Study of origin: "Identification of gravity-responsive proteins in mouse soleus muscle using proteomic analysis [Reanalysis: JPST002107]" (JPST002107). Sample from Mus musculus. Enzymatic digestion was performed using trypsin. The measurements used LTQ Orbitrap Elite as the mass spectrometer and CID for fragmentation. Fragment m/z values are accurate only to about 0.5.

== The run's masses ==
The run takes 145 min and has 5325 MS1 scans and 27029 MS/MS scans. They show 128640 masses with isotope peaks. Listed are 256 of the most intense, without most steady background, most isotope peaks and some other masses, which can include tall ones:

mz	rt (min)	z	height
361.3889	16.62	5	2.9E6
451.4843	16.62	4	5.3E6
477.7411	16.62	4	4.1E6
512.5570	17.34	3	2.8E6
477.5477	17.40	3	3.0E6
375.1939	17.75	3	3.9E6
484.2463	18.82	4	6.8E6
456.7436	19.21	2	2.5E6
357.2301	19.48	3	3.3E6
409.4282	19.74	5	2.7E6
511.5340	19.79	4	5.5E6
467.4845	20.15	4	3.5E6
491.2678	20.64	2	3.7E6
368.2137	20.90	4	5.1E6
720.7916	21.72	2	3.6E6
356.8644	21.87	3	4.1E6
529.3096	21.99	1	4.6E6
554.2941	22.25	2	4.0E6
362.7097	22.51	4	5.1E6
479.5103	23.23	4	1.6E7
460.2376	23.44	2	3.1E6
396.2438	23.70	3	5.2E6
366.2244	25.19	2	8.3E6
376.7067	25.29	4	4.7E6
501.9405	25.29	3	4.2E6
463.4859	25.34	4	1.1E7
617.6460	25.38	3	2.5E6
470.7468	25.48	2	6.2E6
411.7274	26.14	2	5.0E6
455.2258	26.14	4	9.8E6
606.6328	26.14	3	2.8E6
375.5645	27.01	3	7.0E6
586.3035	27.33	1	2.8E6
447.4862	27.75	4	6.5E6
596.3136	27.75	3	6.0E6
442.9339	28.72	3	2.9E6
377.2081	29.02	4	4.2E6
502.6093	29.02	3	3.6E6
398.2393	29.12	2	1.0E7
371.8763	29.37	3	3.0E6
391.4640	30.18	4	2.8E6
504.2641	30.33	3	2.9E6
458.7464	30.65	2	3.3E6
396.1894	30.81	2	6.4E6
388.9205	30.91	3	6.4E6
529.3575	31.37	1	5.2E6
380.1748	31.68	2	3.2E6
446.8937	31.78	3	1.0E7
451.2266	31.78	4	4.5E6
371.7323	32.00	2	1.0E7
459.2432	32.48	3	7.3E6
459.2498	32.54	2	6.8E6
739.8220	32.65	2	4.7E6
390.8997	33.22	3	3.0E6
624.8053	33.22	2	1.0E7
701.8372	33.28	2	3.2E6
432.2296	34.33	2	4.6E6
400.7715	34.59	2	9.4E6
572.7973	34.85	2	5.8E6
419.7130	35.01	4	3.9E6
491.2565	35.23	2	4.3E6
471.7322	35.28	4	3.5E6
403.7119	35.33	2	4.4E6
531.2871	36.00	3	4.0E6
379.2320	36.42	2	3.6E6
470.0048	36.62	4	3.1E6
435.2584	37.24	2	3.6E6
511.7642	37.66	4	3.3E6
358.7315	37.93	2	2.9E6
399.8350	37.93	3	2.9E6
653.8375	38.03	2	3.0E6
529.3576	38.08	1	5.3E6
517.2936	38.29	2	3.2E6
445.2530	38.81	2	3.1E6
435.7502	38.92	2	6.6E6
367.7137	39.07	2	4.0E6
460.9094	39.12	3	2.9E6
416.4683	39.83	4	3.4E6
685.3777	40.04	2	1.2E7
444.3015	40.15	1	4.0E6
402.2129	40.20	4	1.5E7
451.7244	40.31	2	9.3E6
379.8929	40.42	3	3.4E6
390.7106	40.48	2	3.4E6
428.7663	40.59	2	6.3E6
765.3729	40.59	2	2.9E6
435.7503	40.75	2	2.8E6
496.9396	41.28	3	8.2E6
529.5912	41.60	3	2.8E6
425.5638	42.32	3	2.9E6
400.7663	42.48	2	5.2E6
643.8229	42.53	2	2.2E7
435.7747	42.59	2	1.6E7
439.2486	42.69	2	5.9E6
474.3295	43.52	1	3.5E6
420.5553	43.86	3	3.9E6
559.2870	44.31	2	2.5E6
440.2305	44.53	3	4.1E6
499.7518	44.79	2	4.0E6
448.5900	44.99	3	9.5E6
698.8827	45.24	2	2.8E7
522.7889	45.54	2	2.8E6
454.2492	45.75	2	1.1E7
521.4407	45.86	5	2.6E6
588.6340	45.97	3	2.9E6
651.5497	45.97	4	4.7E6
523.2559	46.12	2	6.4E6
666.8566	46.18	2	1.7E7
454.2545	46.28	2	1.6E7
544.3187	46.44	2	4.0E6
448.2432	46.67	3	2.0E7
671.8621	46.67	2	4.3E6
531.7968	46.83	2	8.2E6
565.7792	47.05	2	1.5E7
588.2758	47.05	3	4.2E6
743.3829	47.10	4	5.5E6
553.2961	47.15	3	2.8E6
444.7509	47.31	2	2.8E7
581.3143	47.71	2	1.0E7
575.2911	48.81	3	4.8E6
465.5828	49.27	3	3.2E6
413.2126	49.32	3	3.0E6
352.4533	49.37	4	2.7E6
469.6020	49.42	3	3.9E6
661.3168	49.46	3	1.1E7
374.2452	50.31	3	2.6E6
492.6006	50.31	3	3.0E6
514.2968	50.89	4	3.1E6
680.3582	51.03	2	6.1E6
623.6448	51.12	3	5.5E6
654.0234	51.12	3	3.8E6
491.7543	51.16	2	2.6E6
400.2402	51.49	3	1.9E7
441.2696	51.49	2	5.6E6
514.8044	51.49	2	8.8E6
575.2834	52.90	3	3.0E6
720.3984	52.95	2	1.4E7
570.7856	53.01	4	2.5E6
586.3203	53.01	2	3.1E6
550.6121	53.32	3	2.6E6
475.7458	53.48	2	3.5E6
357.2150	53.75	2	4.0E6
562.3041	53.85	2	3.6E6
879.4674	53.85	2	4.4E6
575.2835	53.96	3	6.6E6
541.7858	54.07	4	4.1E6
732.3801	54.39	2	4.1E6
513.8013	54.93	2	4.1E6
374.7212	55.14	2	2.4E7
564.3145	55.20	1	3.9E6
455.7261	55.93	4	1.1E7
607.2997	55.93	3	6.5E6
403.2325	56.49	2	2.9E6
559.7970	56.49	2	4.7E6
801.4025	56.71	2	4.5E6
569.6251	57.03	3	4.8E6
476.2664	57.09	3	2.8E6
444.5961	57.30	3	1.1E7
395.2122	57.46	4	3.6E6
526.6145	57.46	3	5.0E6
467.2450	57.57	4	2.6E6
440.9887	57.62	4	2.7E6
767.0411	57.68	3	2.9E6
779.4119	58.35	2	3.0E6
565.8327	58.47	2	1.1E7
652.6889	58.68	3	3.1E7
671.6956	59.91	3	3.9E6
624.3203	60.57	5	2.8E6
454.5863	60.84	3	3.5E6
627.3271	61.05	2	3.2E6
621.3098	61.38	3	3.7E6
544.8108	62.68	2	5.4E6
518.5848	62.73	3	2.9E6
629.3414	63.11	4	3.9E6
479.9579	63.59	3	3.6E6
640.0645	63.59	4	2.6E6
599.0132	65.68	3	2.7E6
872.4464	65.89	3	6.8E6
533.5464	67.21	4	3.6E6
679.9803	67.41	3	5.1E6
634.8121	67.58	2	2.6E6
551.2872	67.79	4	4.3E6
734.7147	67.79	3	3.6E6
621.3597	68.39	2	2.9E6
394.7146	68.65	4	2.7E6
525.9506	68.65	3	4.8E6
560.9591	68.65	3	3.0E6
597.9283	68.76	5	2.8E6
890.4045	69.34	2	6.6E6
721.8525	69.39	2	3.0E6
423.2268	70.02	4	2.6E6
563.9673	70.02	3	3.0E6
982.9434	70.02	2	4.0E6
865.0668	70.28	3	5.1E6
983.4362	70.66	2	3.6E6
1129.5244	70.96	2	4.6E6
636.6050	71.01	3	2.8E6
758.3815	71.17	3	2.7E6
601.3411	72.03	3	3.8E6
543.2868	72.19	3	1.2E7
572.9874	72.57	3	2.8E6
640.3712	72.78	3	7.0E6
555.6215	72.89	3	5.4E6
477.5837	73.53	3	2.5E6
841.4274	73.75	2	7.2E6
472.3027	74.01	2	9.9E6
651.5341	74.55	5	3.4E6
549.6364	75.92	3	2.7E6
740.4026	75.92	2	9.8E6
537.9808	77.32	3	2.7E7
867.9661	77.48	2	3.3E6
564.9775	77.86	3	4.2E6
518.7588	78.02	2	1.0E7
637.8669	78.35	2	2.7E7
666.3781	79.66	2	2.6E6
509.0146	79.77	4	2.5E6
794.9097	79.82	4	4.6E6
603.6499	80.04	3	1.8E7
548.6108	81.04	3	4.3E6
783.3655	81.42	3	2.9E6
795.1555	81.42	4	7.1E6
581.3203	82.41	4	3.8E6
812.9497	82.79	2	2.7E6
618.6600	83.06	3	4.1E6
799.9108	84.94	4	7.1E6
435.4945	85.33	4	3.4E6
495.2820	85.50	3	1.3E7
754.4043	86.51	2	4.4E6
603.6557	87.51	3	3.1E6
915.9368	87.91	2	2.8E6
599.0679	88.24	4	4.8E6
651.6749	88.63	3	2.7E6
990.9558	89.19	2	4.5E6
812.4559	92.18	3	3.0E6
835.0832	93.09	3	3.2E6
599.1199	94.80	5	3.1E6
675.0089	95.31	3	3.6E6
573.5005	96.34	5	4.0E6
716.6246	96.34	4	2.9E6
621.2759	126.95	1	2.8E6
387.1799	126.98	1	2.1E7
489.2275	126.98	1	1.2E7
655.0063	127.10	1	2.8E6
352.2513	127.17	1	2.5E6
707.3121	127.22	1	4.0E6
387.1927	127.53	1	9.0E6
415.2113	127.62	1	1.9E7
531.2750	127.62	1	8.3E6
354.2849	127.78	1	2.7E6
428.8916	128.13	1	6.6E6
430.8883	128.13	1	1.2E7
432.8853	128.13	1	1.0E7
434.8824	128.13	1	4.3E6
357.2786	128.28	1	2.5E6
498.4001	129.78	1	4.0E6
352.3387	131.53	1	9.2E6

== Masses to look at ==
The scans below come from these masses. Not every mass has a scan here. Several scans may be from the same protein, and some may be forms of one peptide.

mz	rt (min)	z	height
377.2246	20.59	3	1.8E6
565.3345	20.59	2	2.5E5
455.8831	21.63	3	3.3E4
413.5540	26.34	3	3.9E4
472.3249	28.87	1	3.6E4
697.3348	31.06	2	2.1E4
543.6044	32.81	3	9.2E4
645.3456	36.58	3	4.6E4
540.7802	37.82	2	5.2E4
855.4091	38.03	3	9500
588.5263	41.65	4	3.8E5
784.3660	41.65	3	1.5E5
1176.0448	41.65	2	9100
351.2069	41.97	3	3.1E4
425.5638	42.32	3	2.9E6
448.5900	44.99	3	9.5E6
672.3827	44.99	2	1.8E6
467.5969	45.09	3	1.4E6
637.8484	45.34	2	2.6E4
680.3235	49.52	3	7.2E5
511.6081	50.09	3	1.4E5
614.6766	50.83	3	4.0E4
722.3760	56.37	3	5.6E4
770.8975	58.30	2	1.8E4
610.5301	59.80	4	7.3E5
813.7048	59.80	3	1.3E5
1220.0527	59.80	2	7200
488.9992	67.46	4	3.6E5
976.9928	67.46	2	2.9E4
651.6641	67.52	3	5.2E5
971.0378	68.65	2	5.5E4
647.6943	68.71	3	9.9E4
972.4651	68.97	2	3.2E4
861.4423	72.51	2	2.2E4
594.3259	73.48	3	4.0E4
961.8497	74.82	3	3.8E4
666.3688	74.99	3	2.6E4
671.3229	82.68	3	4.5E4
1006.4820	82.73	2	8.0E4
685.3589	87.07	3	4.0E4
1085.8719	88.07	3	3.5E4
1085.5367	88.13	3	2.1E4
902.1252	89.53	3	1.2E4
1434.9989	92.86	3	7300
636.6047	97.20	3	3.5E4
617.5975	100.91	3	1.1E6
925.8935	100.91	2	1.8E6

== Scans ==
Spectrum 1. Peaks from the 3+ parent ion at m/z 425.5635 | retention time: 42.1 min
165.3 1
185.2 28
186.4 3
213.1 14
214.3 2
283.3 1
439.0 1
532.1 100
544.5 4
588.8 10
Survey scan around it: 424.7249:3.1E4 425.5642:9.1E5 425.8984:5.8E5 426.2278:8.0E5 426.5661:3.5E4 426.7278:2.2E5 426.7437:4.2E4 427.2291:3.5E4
Annotation:
- 185.2: a2
- 213.1: b2
- 532.1: y10(2+)
- 588.8: y11(2+)
Best hit: VLGYVDPVEAGR [90%]

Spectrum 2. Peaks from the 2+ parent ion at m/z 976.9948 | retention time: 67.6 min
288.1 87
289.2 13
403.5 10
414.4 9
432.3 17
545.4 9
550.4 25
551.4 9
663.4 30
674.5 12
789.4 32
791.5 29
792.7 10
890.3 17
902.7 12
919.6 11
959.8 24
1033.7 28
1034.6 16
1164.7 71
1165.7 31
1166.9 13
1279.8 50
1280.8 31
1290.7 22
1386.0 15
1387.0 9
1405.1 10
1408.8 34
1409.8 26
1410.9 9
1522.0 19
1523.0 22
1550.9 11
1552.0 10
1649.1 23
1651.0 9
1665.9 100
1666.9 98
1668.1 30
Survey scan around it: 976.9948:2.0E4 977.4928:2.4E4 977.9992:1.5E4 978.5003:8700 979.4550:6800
Annotation:
- 288.1: y2
- 403.5: y3
- 414.4: b4-H2O
- 432.3: b4
- 545.4: b5
- 550.4: y4
- 551.4: y4 M+1
- 663.4: y5
- 674.5: b6
- 789.4: b7
- 791.5: y6
- 890.3: y14(2+) or b15(2+)
- 919.6: y7
- 1033.7: y8
- 1034.6: b9
- 1164.7: y9
- 1165.7: y9 M+1
- 1279.8: y10
- 1280.8: y10 M+1
- 1290.7: b11
- 1408.8: y11
- 1409.8: y11 M+1
- 1522.0: y12
- 1550.9: b13
- 1552.0: b13 M+1
- 1651.0: y13
- 1665.9: b14
- 1666.9: b14 M+1
Best hit: SSKELEDMNQKLFDLR [99%]

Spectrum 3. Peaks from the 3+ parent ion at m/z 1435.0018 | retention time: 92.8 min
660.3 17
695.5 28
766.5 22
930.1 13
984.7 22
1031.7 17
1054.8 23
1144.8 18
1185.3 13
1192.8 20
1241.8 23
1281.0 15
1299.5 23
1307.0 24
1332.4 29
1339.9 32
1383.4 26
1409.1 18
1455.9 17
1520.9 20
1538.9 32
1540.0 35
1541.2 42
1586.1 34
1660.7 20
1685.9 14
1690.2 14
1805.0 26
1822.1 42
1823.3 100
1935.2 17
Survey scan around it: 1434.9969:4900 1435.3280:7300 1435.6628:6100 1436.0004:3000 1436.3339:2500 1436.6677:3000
Annotation:
- 984.7: y8
- 1054.8: b9
- 1185.3: y21(2+)
- 1241.8: y22(2+)
- 1299.5: y23(2+)
- 1383.4: y25(2+)
- 1455.9: y12
- 1520.9: b13-H2O
- 1538.9: b13
- 1540.0: b13 M+1
- 1660.7: b30(2+)
- 1690.2: y30(2+)
- 1822.1: b16
- 1935.2: b17
Best hit: KAHC(cam)LSEVEHDTMPADLPAIAADFVEDQEVC(cam)KN(deam)YAEAK [20%]; KAHC(cam)LSEVEHDTMPADLPAIAADFVEDQEVC(cam)KNYAEAK via the M+1 peak [20%]; KAHC(cam)LSEVEHDTMPADLPAIAADFVEDQ(deam)EVC(cam)KNYAEAK [15%]

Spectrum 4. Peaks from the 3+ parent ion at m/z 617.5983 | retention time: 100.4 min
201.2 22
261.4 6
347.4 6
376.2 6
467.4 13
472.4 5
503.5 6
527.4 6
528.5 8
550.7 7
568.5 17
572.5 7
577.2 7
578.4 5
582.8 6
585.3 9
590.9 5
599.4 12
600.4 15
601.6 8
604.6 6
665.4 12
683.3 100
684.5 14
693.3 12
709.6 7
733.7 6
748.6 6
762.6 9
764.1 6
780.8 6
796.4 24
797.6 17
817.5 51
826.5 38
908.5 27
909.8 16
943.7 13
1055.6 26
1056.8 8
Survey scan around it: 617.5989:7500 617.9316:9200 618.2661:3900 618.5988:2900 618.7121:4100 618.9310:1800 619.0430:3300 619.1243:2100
Annotation:
- 201.2: b2
- 467.4: y3
- 472.4: y7(2+)
- 527.4: y8-H2O(2+)
- 528.5: b9(2+)
- 568.5: y4
- 665.4: y5-H2O
- 683.3: y5
- 684.5: y5 M+1
- 693.3: b12(2+)
- 709.6: b6
- 764.1: b13-H2O(2+)
- 796.4: y6
- 908.5: b8
- 943.7: y7
- 1055.6: b9
- 1056.8: b9 M+1
Best hit: TVMDDFAQFLDTC(cam)C(cam)K [99%]

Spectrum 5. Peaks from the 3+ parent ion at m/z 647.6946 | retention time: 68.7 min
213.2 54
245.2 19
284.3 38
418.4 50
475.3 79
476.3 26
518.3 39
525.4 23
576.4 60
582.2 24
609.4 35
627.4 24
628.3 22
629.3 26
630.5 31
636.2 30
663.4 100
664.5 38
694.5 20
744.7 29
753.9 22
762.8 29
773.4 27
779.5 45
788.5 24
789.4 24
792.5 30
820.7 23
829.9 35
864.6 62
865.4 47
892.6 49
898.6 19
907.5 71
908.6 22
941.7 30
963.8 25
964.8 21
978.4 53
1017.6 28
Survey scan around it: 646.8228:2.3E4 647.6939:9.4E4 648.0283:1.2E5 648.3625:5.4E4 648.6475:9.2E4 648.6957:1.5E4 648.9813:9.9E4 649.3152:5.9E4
Annotation:
- 418.4: y7(2+)
- 525.4: b9(2+)
- 627.4: b11(2+)
- 630.5: b5-H2O
- 892.6: y8
- 907.5: y16(2+)
- 963.8: y9
- 978.4: b8
Best hit: KTYRVNESAGFLFAPIK [85%]

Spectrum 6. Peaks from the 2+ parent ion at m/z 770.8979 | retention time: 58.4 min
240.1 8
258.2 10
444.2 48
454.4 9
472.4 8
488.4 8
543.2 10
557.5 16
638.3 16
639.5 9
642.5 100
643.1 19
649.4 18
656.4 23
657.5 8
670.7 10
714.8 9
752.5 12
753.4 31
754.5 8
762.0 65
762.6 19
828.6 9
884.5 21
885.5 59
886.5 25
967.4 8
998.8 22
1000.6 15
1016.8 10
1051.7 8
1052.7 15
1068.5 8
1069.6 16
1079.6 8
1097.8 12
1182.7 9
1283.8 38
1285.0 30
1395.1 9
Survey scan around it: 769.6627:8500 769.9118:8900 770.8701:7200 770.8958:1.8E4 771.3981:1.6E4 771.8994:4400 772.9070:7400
Annotation:
- 240.1: b2-H2O
- 258.2: b2
- 444.2: y4
- 557.5: y5
- 638.3: b6-NH3
- 639.5: b6-NH3 M+1
- 642.5: y12(2+)
- 670.7: y6
- 762.0: parent-H2O(2+)
- 967.4: b9-NH3
- 1000.6: y9
- 1069.6: a10
- 1079.6: b10-H2O
- 1097.8: b10
- 1283.8: y12
Best hit: QEPGENSEILPSLK [85%]

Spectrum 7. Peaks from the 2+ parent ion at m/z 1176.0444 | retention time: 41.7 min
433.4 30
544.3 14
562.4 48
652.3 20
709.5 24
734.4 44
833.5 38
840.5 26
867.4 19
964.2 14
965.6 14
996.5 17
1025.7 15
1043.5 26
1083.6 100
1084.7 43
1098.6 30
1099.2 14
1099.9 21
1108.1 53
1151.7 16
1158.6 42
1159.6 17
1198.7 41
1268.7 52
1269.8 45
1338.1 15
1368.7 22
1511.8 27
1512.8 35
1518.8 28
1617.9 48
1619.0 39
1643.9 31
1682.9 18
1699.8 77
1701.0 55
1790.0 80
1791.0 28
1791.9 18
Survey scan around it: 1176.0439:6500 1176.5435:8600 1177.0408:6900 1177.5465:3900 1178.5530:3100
Annotation:
- 433.4: y4
- 544.3: y5-H2O
- 562.4: y5
- 652.3: b6
- 709.5: b7
- 734.4: y7
- 833.5: y8
- 840.5: b8
- 965.6: y18(2+)
- 996.5: y9
- 1025.7: b10
- 1043.5: y20(2+)
- 1083.6: y10
- 1084.7: y10 M+1
- 1198.7: y11
- 1268.7: b12
- 1269.8: b12 M+1
- 1511.8: y14
- 1518.8: b14
- 1617.9: b15
- 1619.0: b15 M+1
- 1682.9: y16-NH3
- 1699.8: y16
- 1790.0: b17
- 1791.0: b17 M+1
Best hit: HQGVMVGMGQKDSYVGDEAQSK [99%]

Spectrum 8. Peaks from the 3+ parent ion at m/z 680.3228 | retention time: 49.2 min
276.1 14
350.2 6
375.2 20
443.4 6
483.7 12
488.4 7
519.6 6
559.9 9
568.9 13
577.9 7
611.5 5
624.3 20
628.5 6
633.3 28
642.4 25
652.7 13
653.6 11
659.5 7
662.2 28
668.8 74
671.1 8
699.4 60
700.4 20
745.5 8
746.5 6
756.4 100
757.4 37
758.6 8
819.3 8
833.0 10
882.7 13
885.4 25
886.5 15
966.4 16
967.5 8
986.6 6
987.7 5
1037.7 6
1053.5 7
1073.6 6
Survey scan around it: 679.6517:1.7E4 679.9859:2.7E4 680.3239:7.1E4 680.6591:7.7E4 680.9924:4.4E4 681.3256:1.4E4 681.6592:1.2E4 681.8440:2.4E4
Annotation:
- 276.1: y2
- 350.2: y6(2+)
- 375.2: y3
- 483.7: b8(2+)
- 488.4: y4
- 568.9: b10-H2O(2+)
- 577.9: b10(2+)
- 633.3: b11-H2O(2+)
- 642.4: b11(2+)
- 662.2: b12-NH3(2+) or b12-H2O(2+)
- 699.4: y6
- 700.4: y6 M+1
- 756.4: y7
- 757.4: y7 M+1
- 819.3: b7
- 833.0: b15(2+)
- 882.7: b16(2+)
- 885.4: y8
- 886.5: y8 M+1
- 966.4: b8
- 967.5: b8 M+1
- 986.6: y9
- 1053.5: b9
- 1073.6: y10
Best hit: (cam)-AADKDTC(cam)FSTEGPNLVTR [40%]; AADK(cam)DTC(cam)FSTEGPNLVTR [20%]; AADKD(cam)TC(cam)FSTEGPNLVTR [5%]; AAD(cam)KDTC(cam)FSTEGPNLVTR [5%]

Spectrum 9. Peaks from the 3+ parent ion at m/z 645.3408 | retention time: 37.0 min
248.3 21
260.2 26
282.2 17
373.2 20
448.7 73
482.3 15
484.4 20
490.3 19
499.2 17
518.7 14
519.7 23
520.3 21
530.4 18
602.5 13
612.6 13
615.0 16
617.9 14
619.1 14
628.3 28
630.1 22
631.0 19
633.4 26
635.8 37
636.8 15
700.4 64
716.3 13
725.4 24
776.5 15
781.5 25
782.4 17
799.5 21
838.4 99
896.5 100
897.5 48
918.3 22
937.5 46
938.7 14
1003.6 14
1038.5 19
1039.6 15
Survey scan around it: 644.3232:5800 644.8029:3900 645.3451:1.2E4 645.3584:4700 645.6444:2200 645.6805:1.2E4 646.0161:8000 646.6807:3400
Annotation:
- 248.3: y2
- 260.2: b2
- 373.2: b3
- 448.7: y8(2+)
- 484.4: y4
- 490.3: y9-H2O(2+)
- 499.2: y9(2+)
- 519.7: b8(2+)
- 612.6: y15(3+)
- 617.9: b10(2+)
- 628.3: y11(2+)
- 700.4: y6
- 799.5: y7
- 838.4: y14(2+)
- 896.5: y8
- 897.5: y8 M+1
- 918.3: y15(2+)
- 937.5: b7
- 938.7: b7 M+1
- 1038.5: b8
- 1039.6: b8 M+1
Best hit: VC(cam)LLH(cam)EKTPVSEHVTK [15%]; VC(cam)LLHEK(cam)TPVSEHVTK [15%]; VC(cam)LLHE(cam)KTPVSEHVTK [5%]

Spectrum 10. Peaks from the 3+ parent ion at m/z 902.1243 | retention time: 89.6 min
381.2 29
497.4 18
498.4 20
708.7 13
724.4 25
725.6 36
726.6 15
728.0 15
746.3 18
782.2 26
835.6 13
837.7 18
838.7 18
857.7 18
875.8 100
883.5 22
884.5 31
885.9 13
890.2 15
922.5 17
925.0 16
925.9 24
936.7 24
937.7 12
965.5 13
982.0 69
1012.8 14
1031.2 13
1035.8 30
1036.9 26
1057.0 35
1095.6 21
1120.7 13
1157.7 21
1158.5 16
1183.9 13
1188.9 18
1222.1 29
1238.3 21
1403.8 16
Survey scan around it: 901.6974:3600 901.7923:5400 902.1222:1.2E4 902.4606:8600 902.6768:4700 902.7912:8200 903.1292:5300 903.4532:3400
Annotation:
- 381.2: y3
- 724.4: b7-H2O
- 835.6: y8
- 875.8: y16(2+)
- 925.9: y17(2+)
- 982.0: y18(2+)
- 1057.0: b20(2+)
- 1095.6: y20(2+)
- 1188.9: y22(2+)
- 1222.1: b23-H2O(2+)
- 1238.3: y23(2+)
Best hit: QTVADQVLVGSYC(cam)VFSN(deam)QGGLVHPK [40%]; QTVADQVLVGSYC(cam)VFSNQGGLVHPK via the M+1 peak [35%]; QTVADQVLVGSYC(cam)VFSNQ(deam)GGLVHPK [5%]

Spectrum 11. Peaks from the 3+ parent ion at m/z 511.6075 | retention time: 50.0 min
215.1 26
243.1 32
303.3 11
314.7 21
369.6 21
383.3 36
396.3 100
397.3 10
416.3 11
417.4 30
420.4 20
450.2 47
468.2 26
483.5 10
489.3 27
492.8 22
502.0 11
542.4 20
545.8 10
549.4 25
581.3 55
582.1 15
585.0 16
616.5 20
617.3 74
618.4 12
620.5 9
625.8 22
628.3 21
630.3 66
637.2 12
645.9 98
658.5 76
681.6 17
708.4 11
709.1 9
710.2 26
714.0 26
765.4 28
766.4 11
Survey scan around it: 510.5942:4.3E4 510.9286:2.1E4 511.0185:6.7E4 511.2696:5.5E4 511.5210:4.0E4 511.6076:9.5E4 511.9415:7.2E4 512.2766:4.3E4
Annotation:
- 215.1: a2 or y2-NH3
- 243.1: b2
- 303.3: y3
- 450.2: y4
- 489.3: y9(2+)
- 492.8: b9(2+)
- 542.4: b10(2+)
- 545.8: y10(2+)
- 549.4: y5
- 581.3: y11(2+)
- 620.5: y6
- 645.9: y12(2+)
- 710.2: y13(2+) or b7-H2O
Best hit: IEEALGDK(cam)AVFAGR [55%]; IEEALGD(cam)KAVFAGR [15%]

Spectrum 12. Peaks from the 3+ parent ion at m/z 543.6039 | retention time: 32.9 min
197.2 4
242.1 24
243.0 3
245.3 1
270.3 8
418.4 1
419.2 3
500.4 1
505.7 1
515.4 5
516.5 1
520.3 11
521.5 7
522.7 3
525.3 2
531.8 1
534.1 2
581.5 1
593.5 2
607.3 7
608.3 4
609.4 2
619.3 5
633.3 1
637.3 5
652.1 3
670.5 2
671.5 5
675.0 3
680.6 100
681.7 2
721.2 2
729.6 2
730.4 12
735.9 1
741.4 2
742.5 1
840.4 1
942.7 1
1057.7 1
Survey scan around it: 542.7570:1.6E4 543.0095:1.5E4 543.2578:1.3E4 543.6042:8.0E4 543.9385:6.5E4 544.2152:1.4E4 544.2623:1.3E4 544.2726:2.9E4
Annotation:
- 242.1: a2
- 270.3: b2
- 419.2: y4
- 520.3: y5
- 593.5: y10(2+)
- 619.3: y6
- 670.5: b6-NH3
- 671.5: y12-H2O(2+)
- 680.6: y12(2+)
Best hit: (cam)-IVSSKDYC(cam)VTANSK [80%]

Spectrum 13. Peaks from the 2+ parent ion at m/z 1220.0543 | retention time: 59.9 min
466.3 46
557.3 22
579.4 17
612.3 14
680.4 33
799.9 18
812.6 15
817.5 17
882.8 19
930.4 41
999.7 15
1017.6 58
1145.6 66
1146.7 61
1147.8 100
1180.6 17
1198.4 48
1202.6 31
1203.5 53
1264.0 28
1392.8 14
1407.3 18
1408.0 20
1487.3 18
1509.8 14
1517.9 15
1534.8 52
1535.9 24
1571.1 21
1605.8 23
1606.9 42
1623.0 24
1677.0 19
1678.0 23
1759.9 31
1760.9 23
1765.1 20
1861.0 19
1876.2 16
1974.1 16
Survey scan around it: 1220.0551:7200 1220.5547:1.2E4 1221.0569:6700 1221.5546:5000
Annotation:
- 466.3: y4
- 579.4: y5
- 680.4: y6
- 817.5: y7
- 882.8: y16(2+)
- 930.4: y8
- 999.7: y9-H2O
- 1017.6: y9
- 1145.6: y10
- 1146.7: y10 M+1
- 1509.8: b14
- 1534.8: y13
- 1535.9: y13 M+1
- 1605.8: y14
- 1677.0: y15
- 1678.0: y15 M+1
- 1759.9: b16
- 1760.9: b16 M+1
- 1861.0: b17
- 1974.1: b18
Best hit: TC(cam)VADESAANC(cam)DKSLHTLFGDK [99%]

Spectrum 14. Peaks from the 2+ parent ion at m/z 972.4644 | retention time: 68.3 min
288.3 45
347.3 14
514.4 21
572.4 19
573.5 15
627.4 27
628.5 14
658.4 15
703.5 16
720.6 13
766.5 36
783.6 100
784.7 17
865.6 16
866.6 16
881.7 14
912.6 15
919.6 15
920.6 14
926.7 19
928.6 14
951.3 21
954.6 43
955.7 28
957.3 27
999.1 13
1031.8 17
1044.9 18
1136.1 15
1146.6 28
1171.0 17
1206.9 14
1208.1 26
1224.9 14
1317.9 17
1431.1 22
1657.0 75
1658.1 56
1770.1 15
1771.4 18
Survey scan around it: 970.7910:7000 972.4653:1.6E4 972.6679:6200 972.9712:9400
Annotation:
- 288.3: y2
- 514.4: y4
- 627.4: y5
- 628.5: y5 M+1
- 703.5: b6-NH3
- 720.6: b6
- 766.5: y6-NH3
- 783.6: y6
- 784.7: y6 M+1
- 865.6: b7-H2O
- 866.6: b7-NH3
- 881.7: y7-NH3
- 1224.9: y9
- 1317.9: b10
- 1657.0: b13
- 1658.1: b13 M+1
- 1770.1: b14
Best hit: (cam)-GYNAQEYYDRIPELR [25%]; GYNAQE(cam)YYDRIPELR [5%]

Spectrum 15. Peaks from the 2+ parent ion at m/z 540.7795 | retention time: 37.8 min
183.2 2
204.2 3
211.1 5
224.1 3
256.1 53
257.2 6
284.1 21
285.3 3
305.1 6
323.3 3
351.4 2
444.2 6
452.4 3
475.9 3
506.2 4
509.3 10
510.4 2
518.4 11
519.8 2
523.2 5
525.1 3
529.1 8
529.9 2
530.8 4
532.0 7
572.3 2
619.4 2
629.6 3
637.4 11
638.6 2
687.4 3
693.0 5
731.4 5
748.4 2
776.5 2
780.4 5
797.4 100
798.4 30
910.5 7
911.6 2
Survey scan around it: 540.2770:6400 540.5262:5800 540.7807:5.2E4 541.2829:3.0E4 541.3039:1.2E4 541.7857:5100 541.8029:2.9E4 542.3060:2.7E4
Annotation:
- 204.2: y2
- 256.1: a2
- 284.1: b2
- 305.1: y3
- 444.2: b3
- 509.3: y5
- 510.4: y5 M+1
- 572.3: b4
- 619.4: y6-H2O
- 637.4: y6
- 638.6: y6 M+1
- 748.4: a6
- 776.5: b6
- 780.4: y7-NH3
- 797.4: y7
- 798.4: y7 M+1
- 910.5: y8
- 911.6: y8 M+1
Best hit: (cam)-IIC(cam)QGFTGK [85%]

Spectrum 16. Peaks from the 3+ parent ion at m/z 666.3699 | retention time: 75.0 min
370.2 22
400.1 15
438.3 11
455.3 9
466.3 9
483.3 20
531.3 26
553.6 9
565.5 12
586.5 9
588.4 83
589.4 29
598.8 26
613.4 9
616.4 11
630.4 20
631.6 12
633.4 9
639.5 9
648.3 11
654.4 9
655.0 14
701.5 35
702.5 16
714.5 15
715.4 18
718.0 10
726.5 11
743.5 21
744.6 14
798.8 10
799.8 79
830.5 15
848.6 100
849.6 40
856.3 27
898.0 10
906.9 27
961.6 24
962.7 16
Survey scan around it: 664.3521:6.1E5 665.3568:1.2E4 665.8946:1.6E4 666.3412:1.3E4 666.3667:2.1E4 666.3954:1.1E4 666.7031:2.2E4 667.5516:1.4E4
Annotation:
- 400.1: b4
- 586.5: y6
- 714.5: y14(2+)
- 715.4: y7
- 799.8: y16(2+)
- 830.5: y8
- 856.3: y17(2+)
- 906.9: y18(2+)
Best hit: ANTIGISLIKGVDEGPN(deam)GLK [80%]

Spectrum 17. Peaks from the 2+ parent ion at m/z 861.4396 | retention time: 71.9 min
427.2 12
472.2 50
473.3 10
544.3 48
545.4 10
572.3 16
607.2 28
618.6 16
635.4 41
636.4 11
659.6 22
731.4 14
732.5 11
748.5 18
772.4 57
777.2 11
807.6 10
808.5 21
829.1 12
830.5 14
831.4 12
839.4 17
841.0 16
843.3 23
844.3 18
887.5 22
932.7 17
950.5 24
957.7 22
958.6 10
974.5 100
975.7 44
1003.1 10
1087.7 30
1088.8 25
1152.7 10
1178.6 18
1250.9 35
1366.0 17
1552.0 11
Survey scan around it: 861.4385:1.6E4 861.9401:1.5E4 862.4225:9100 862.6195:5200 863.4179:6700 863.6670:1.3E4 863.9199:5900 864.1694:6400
Annotation:
- 472.2: b4
- 473.3: b4 M+1
- 544.3: y4
- 545.4: y4 M+1
- 607.2: a5
- 635.4: b5
- 636.4: b5 M+1
- 659.6: y5
- 748.5: b6
- 772.4: y6
- 887.5: y7
- 950.5: b8
- 974.5: y8
- 975.7: y8 M+1
- 1087.7: y9
- 1088.8: y9 M+1
- 1178.6: b10
- 1250.9: y10
- 1366.0: y11
- 1552.0: y13
Best hit: (cam)-IGEDYISDLDQLRK [70%]

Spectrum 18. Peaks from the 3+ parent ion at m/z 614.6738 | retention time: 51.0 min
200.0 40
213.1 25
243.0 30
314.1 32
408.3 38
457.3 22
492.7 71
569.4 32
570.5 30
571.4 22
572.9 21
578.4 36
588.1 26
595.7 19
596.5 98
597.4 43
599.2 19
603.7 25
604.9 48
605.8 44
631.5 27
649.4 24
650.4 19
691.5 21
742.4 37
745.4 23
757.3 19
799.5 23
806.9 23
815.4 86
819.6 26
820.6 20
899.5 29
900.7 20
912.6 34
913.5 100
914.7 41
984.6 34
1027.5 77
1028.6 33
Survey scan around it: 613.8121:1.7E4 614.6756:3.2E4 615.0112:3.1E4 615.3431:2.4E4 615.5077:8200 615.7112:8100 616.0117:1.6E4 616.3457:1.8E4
Annotation: no assignments
Best hit: unassigned

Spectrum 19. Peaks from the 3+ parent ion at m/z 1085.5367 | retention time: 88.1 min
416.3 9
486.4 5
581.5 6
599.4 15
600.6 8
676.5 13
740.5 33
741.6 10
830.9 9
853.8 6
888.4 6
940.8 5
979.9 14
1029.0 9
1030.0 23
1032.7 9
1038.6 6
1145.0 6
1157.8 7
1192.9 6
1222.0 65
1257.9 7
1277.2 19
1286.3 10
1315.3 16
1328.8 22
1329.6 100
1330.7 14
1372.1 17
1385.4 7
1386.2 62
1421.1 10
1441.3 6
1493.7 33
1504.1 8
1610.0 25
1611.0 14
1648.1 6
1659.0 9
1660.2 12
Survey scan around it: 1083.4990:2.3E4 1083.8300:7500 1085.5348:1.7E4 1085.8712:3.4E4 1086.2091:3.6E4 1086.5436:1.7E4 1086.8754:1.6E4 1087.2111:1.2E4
Annotation:
- 486.4: b5
- 599.4: b6
- 979.9: y18(2+)
- 1029.0: y19(2+)
- 1192.9: y22(2+)
- 1277.2: b25(2+)
- 1328.8: y25(2+)
- 1385.4: y26(2+)
Best hit: AAQSQLSQGDLVVAIDGVNTDTMTHLEAQNK [90%]

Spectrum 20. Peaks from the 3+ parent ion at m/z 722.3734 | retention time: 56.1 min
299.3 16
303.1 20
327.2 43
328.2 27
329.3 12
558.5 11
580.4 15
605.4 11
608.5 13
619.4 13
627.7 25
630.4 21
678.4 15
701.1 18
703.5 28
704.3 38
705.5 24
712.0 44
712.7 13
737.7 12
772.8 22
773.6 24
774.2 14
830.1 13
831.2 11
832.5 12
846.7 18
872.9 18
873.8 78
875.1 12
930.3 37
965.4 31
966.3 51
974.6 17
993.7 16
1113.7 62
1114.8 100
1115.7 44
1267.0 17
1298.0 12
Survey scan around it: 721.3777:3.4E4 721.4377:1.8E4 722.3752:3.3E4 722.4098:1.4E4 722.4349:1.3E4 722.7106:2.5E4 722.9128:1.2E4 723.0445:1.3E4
Annotation: no assignments
Best hit: unidentified

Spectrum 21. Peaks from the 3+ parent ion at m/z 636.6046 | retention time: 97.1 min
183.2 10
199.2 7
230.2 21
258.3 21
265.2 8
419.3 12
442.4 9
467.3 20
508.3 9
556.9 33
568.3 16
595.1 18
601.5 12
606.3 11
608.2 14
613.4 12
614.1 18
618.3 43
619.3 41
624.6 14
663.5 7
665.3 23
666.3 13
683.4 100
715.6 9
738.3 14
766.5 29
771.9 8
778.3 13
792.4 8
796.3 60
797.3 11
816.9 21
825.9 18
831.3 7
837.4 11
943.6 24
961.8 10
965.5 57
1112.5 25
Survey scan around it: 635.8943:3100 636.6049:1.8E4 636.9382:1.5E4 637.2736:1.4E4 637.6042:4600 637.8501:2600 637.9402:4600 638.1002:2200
Compared with scan 4, the neutral mass is about 57.02 Da heavier. The peaks in common include scan 4's y3, y4, y5, y6 and y7. Shifted by that mass, divided by the ion's charge: that scan's b2 to 258.3, b6 to 766.5, b8 to 965.5, b9 to 1112.5, b9(2+) to 556.9.
Annotation:
- 230.2: a2
- 258.3: b2
- 419.3: b7(2+)
- 467.3: y3
- 556.9: b9(2+)
- 568.3: y4
- 613.4: b10(2+)
- 665.3: y5-H2O
- 683.4: y5
- 766.5: b6
- 792.4: b13-H2O(2+)
- 796.3: y6
- 797.3: y6 M+1
- 816.9: y13-H2O(2+)
- 825.9: y13(2+)
- 837.4: b7
- 943.6: y7
- 965.5: b8
- 1112.5: b9
Best hit: (cam)-TVMDDFAQFLDTC(cam)C(cam)K [70%]

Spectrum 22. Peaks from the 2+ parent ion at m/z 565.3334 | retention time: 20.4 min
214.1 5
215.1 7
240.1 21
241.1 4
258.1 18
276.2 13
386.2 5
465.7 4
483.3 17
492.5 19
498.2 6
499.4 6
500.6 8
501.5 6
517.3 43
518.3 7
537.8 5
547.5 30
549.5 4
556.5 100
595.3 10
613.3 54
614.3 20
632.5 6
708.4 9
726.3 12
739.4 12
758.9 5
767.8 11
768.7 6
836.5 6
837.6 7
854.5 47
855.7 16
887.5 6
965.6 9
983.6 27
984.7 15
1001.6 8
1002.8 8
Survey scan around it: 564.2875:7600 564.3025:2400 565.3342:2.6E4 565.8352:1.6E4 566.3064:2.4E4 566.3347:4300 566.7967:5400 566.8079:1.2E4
Annotation:
- 215.1: a2
- 258.1: y2-H2O
- 276.2: y2
- 386.2: y3-H2O
- 498.2: b4
- 499.4: y4-H2O
- 517.3: y4
- 518.3: y4 M+1
- 556.5: parent-H2O(2+)
- 595.3: b5-H2O
- 613.3: b5
- 632.5: y5
- 708.4: b6-H2O
- 726.3: b6
- 836.5: b7-H2O
- 837.6: b7-NH3
- 854.5: b7
- 855.7: b7 M+1
- 887.5: y7
- 965.6: b8-H2O
- 983.6: b8
- 984.7: b8 M+1
Best hit: EIVRDIKEK [90%]

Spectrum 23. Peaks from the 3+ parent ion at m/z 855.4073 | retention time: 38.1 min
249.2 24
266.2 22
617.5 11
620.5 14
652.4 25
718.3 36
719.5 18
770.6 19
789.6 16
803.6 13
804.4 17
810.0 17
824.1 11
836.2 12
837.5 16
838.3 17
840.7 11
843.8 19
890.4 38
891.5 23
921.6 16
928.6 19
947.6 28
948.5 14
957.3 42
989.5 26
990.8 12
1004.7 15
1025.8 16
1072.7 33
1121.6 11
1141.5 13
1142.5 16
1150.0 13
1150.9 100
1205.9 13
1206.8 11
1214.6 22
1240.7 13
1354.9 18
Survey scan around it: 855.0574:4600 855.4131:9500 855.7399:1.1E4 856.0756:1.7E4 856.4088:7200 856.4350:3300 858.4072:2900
Annotation:
- 249.2: b2-NH3
- 266.2: b2
- 620.5: y11(2+)
- 652.4: b6
- 718.3: y6
- 770.6: y13(2+)
- 810.0: y22(3+)
- 838.3: b15(2+)
- 890.4: y8
- 891.5: y8 M+1
- 928.6: y16(2+)
- 957.3: y17(2+)
- 989.5: y9
- 1121.6: y20(2+)
- 1150.0: y21(2+)
- 1354.9: y12
Best hit: HQGVMVGMGQK(cam)DSYVGDEAQSKR [75%]; HQGVMVGMGQKD(cam)SYVGDEAQSKR [10%]

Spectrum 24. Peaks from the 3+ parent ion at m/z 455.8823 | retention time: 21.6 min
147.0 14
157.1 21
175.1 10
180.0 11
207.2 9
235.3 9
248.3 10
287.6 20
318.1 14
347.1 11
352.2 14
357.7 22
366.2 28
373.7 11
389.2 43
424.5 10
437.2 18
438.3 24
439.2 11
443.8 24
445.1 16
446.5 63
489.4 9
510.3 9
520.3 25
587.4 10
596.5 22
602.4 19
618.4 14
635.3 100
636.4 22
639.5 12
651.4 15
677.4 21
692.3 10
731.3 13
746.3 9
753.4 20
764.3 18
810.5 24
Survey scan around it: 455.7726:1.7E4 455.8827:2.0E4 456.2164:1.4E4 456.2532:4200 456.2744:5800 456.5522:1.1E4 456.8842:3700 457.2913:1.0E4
Annotation:
- 157.1: b2-H2O
- 175.1: b2
- 318.1: y5(2+)
- 366.2: b6(2+)
- 389.2: y3
- 489.4: b8(2+)
- 520.3: y4
- 596.5: y9(2+)
- 602.4: b5
- 635.3: y5
- 636.4: y5 M+1
- 731.3: b6
- 764.3: y6
Best hit: SSK(cam)ELEDMNQK [55%]; SSKE(cam)LEDMNQK [20%]

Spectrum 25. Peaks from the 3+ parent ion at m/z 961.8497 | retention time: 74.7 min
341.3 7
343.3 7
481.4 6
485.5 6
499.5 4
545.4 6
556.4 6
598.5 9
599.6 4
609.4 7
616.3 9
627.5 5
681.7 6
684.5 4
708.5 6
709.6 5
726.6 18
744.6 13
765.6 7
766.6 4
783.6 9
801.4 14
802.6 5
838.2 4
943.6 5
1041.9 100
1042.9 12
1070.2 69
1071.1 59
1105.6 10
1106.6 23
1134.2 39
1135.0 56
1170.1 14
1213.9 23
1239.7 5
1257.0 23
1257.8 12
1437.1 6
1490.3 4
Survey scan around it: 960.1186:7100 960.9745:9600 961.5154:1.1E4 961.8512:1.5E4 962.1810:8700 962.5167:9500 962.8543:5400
Annotation:
- 343.3: a4
- 598.5: b7-H2O
- 599.6: b7-H2O M+1
- 616.3: b7
- 681.7: y12(2+)
- 726.6: b9-H2O
- 744.6: b9
- 783.6: b10-H2O
- 801.4: b10
- 802.6: b10 M+1
- 838.2: y25(3+)
- 1041.9: y19(2+)
- 1070.2: y20(2+)
- 1105.6: y21(2+)
- 1134.2: y22(2+)
- 1170.1: y23(2+) or b24(2+)
- 1257.0: y25(2+)
Best hit: VTAVSSAGAGPPAVLDQPVHIQEITEAPK via the M+1 peak [90%]

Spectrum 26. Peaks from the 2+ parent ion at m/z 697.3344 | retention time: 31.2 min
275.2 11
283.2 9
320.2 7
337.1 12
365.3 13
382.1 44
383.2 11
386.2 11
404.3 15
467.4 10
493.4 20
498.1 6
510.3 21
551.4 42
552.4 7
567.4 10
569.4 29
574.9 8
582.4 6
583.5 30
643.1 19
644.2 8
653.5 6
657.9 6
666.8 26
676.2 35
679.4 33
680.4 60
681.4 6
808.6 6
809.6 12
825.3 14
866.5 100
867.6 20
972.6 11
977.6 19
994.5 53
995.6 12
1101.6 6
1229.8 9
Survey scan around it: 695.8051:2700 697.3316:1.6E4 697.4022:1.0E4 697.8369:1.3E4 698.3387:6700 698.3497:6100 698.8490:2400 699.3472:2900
Annotation:
- 275.2: y2
- 386.2: y3-H2O
- 404.3: y3
- 498.1: y8(2+)
- 510.3: b4-H2O
- 551.4: y4
- 552.4: y4 M+1
- 567.4: b5-H2O
- 583.5: y9(2+)
- 680.4: y5
- 681.4: y5 M+1
- 809.6: y6
- 825.3: b7-H2O
- 866.5: y7
- 867.6: y7 M+1
- 994.5: y8
- 995.6: y8 M+1
- 1101.6: b9-H2O
Best hit: EVK(carb)QGEEFEQK [90%]

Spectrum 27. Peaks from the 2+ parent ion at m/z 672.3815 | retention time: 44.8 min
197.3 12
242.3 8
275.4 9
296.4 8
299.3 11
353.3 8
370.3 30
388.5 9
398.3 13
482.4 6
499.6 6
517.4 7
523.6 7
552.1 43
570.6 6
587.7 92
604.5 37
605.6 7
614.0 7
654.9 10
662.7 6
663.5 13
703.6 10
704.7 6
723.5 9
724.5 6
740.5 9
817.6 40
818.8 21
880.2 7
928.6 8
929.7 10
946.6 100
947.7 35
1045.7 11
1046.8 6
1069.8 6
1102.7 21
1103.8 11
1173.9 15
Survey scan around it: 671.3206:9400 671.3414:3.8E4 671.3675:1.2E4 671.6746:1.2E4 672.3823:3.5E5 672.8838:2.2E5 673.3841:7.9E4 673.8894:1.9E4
Annotation:
- 242.3: b3
- 275.4: y2
- 299.3: b4
- 370.3: a5 or y3-H2O
- 388.5: y3
- 398.3: b5
- 517.4: y4
- 523.6: y9(2+)
- 552.1: y10(2+)
- 587.7: y11(2+)
- 604.5: y5
- 605.6: y5 M+1
- 663.5: parent-H2O(2+)
- 703.6: y6
- 704.7: y6 M+1
- 723.5: b8-NH3
- 724.5: b8-NH3 M+1
- 740.5: b8
- 817.6: y7
- 818.8: y7 M+1
- 929.7: y8-NH3
- 946.6: y8
- 947.7: y8 M+1
- 1045.7: y9
- 1046.8: y9 M+1
- 1069.8: b11
- 1102.7: y10
- 1103.8: y10 M+1
- 1173.9: y11
Best hit: GLAGVENVSELKK [99%]

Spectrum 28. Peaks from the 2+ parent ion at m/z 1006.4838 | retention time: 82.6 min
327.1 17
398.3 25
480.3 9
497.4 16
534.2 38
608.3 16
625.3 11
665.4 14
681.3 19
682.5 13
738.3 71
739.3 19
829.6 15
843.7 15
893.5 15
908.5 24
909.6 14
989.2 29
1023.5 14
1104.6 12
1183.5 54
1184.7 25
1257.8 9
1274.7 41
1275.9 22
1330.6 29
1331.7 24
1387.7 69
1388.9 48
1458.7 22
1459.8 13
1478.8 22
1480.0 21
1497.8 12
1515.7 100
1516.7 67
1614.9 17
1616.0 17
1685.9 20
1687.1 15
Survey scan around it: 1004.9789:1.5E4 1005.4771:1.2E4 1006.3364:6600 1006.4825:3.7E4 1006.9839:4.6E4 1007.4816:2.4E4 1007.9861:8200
Annotation:
- 327.1: b3
- 398.3: b4
- 480.3: b5-NH3
- 497.4: b5
- 534.2: y5
- 608.3: b7-NH3
- 625.3: b7
- 665.4: b8-NH3
- 681.3: y6
- 738.3: y7
- 739.3: y7 M+1
- 829.6: b9
- 843.7: y17(2+)
- 908.5: y9
- 909.6: y9 M+1
- 1023.5: y10
- 1104.6: b11
- 1183.5: y11
- 1184.7: y11 M+1
- 1274.7: b13
- 1275.9: b13 M+1
- 1330.6: y12
- 1387.7: y13
- 1458.7: y14
- 1459.8: y14 M+1
- 1478.8: b15
- 1480.0: b15 M+1
- 1497.8: y15-H2O
- 1515.7: y15
- 1516.7: y15 M+1
- 1614.9: y16
- 1616.0: y16 M+1
- 1685.9: y17
Best hit: NIVAVGAGFC(cam)DGLGFGDNTK [99%]

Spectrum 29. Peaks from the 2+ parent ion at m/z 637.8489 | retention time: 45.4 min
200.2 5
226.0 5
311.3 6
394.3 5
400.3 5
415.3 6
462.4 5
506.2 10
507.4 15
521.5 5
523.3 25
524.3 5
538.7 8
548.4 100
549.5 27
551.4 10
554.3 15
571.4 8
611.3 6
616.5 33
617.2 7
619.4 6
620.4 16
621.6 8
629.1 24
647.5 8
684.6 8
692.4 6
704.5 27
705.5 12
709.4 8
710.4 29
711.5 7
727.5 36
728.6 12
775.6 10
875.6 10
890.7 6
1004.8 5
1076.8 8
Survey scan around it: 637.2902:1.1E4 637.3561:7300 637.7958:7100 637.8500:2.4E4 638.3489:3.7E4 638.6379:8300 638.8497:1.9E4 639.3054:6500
Annotation:
- 200.2: b3
- 400.3: b5
- 548.4: y4
- 549.5: y4 M+1
- 554.3: b6-NH3
- 571.4: b6
- 611.3: b7-NH3
- 629.1: parent-H2O(2+)
- 647.5: y5
- 704.5: y6
- 705.5: y6 M+1
- 709.4: b8-H2O
- 710.4: b8-NH3
- 711.5: b8-NH3 M+1
- 727.5: b8
- 728.6: b8 M+1
- 875.6: y7
- 1004.8: y8
Best hit: AGAAEK(carb)GVPLYR [90%]

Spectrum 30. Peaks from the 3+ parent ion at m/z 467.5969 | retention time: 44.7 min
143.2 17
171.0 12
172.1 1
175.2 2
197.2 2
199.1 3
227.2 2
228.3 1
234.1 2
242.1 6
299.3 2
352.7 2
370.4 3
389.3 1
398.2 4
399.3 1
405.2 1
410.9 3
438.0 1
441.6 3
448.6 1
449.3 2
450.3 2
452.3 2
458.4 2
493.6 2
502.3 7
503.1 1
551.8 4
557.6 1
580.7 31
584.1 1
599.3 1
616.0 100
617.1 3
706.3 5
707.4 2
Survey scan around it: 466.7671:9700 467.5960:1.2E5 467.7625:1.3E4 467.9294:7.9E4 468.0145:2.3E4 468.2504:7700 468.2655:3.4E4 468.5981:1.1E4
Annotation:
- 143.2: a2
- 171.0: b2
- 242.1: b3
- 398.2: b5
- 399.3: b5 M+1
- 502.3: y8(2+)
- 551.8: y9(2+)
- 580.7: y10(2+)
- 616.0: y11(2+)
Best hit: GLAGVENVSELK(cam)K [15%]; GLAGVE(cam)NVSELKK [15%]; GLAGVENVSE(cam)LKK [5%]

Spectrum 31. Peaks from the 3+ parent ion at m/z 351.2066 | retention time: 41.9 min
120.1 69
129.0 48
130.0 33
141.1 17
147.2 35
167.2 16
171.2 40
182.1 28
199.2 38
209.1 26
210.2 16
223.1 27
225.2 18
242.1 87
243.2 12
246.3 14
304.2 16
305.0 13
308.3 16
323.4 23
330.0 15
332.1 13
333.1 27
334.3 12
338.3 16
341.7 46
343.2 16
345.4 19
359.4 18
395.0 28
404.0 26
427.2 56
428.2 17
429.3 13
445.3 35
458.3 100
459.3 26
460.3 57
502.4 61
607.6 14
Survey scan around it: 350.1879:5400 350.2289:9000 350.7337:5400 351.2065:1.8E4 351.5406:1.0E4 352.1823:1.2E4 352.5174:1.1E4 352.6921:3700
Annotation:
- 120.1: imm. F
- 147.2: y1
- 167.2: a1
- 223.1: b3(2+)
- 246.3: y2
- 304.2: y5(2+)
- 308.3: b2
- 338.3: b5-H2O(2+)
- 345.4: parent-H2O(3+)
- 359.4: y3
- 404.0: b6(2+)
- 445.3: b3
- 460.3: y4
- 607.6: y5
Best hit: (cam)-HLHFTLVK [50%]; H(cam)LHFTLVK [35%]

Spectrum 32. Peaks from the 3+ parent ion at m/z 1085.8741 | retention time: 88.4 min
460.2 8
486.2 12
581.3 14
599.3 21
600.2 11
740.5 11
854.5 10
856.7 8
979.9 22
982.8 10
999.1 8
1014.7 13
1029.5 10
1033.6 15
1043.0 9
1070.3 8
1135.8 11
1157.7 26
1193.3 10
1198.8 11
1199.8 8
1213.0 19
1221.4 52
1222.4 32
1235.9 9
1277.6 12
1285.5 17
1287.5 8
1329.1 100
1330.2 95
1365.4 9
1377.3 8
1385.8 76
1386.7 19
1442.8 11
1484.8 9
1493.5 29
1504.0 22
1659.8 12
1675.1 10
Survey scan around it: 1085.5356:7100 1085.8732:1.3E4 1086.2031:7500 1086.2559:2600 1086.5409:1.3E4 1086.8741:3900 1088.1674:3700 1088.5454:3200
Compared with scan 19, the neutral mass is about 1.01 Da heavier. Recurring here: scan 19's b5, b6, b25(2+), y18(2+), y22(2+), y25(2+) and y26(2+).
Annotation:
- 460.2: y4
- 486.2: b5
- 581.3: b6-H2O
- 599.3: b6
- 854.5: b9-NH3
- 979.9: y18(2+)
- 1029.5: y19(2+)
- 1033.6: b21-H2O(2+)
- 1070.3: y20-H2O(2+)
- 1135.8: y21(2+)
- 1193.3: y22(2+)
- 1221.4: y23(2+)
- 1277.6: b25(2+)
- 1285.5: y24(2+)
- 1287.5: y11
- 1329.1: y25(2+)
- 1385.8: y26(2+)
- 1493.5: y28(2+)
- 1659.8: y15
Best hit: AAQSQLSQGDLVVAIDGVN(deam)TDTMTHLEAQNK [70%]; AAQSQLSQGDLVVAIDGVNTDTMTHLEAQN(deam)K [5%]

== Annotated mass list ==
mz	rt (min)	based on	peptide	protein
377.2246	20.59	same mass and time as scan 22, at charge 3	EIVRDIKEK	Acta1 (or a close relative)
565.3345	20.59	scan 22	EIVRDIKEK	Acta1 (or a close relative)
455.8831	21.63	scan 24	SSK(cam)ELEDMNQK (uncertain)	Tnni2, if the peptide is right
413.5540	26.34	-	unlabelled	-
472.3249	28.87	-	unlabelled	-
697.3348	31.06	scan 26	EVK(carb)QGEEFEQK	Ak1
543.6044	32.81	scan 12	(cam)-IVSSKDYC(cam)VTANSK (uncertain)	Ldha, if the peptide is right
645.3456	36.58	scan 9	VC(cam)LLH(cam)EKTPVSEHVTK (only a guess)	Alb, if the peptide is right
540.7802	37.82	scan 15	(cam)-IIC(cam)QGFTGK	Suclg1
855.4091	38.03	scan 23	HQGVMVGMGQK(cam)DSYVGDEAQSKR (site uncertain)	Acta1 (or a close relative)
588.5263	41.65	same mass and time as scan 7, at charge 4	HQGVMVGMGQKDSYVGDEAQSK	Acta1 (or a close relative)
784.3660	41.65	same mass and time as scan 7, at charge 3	HQGVMVGMGQKDSYVGDEAQSK	Acta1 (or a close relative)
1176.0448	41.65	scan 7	HQGVMVGMGQKDSYVGDEAQSK	Acta1 (or a close relative)
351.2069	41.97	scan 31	(cam)-HLHFTLVK (site uncertain)	Pygm (or a close relative)
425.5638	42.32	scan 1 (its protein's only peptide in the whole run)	VLGYVDPVEAGR	Ficd (rests on one peptide)
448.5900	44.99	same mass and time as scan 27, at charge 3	GLAGVENVSELKK	Pygm
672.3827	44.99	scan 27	GLAGVENVSELKK	Pygm
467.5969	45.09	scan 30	GLAGVENVSELK(cam)K (only a guess)	Pygm, if the peptide is right
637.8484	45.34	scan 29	AGAAEK(carb)GVPLYR	Eno3
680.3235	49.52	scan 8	(cam)-AADKDTC(cam)FSTEGPNLVTR (only a guess)	Alb, if the peptide is right
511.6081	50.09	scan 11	IEEALGDK(cam)AVFAGR (uncertain)	Eno3, if the peptide is right
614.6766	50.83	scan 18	unlabelled	-
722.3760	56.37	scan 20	unlabelled	-
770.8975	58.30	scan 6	QEPGENSEILPSLK	-
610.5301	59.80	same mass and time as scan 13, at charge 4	TC(cam)VADESAANC(cam)DKSLHTLFGDK	Alb
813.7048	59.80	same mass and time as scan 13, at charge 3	TC(cam)VADESAANC(cam)DKSLHTLFGDK	Alb
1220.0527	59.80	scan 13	TC(cam)VADESAANC(cam)DKSLHTLFGDK	Alb
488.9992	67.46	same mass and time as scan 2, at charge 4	SSKELEDMNQKLFDLR	Tnni2
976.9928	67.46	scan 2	SSKELEDMNQKLFDLR	Tnni2
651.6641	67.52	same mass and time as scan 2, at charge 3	SSKELEDMNQKLFDLR	Tnni2
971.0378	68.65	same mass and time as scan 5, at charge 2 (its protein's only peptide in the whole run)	KTYRVNESAGFLFAPIK	Fras1 (rests on one peptide)
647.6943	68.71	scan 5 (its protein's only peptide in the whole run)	KTYRVNESAGFLFAPIK	Fras1 (rests on one peptide)
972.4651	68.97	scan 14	(cam)-GYNAQEYYDRIPELR (only a guess)	Pygm, if the peptide is right
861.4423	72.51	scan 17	(cam)-IGEDYISDLDQLRK (uncertain)	Pygm, if the peptide is right
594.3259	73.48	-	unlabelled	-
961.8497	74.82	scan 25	VTAVSSAGAGPPAVLDQPVHIQEITEAPK via the M+1 peak	Mybph
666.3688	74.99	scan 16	ANTIGISLIKGVDEGPN(deam)GLK (uncertain)	Gpd1, if the peptide is right
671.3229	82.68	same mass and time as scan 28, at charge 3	NIVAVGAGFC(cam)DGLGFGDNTK	Gpd1
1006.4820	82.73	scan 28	NIVAVGAGFC(cam)DGLGFGDNTK	Gpd1
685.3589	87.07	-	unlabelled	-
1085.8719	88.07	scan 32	AAQSQLSQGDLVVAIDGVN(deam)TDTMTHLEAQNK (uncertain)	Ldb3, if the peptide is right
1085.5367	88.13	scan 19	AAQSQLSQGDLVVAIDGVNTDTMTHLEAQNK	Ldb3
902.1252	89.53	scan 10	QTVADQVLVGSYC(cam)VFSN(deam)QGGLVHPK (modification uncertain)	Eif6
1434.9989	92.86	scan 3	KAHC(cam)LSEVEHDTMPADLPAIAADFVEDQEVC(cam)KN(deam)YAEAK (only a guess)	Alb, if the peptide is right
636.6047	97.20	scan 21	(cam)-TVMDDFAQFLDTC(cam)C(cam)K (uncertain)	Alb, if the peptide is right
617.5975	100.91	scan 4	TVMDDFAQFLDTC(cam)C(cam)K	Alb
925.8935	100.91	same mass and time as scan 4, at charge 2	TVMDDFAQFLDTC(cam)C(cam)K	Alb

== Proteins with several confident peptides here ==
- Scans 4 and 13: 2 peptides of Albumin (Alb, P07724). These scans cover residues 76-97 and 570-584 of its 608 residues. Scans 3, 8, 9 and 21 may belong here too.
- Scans 7, 22 and 23: 3 peptides of Actin, alpha skeletal muscle (Acta1, P68134). These scans cover residues 42-64 and 209-217 of its 377 residues. Each could also come from a close relative.
- Scans 27 and 31: 2 peptides of Glycogen phosphorylase, muscle form (Pygm, Q9WUB3). These scans cover residues 18-30 and 35-42 of its 842 residues. 1 of the peptides could also come from a close relative. Scans 14, 17 and 30 may belong here too.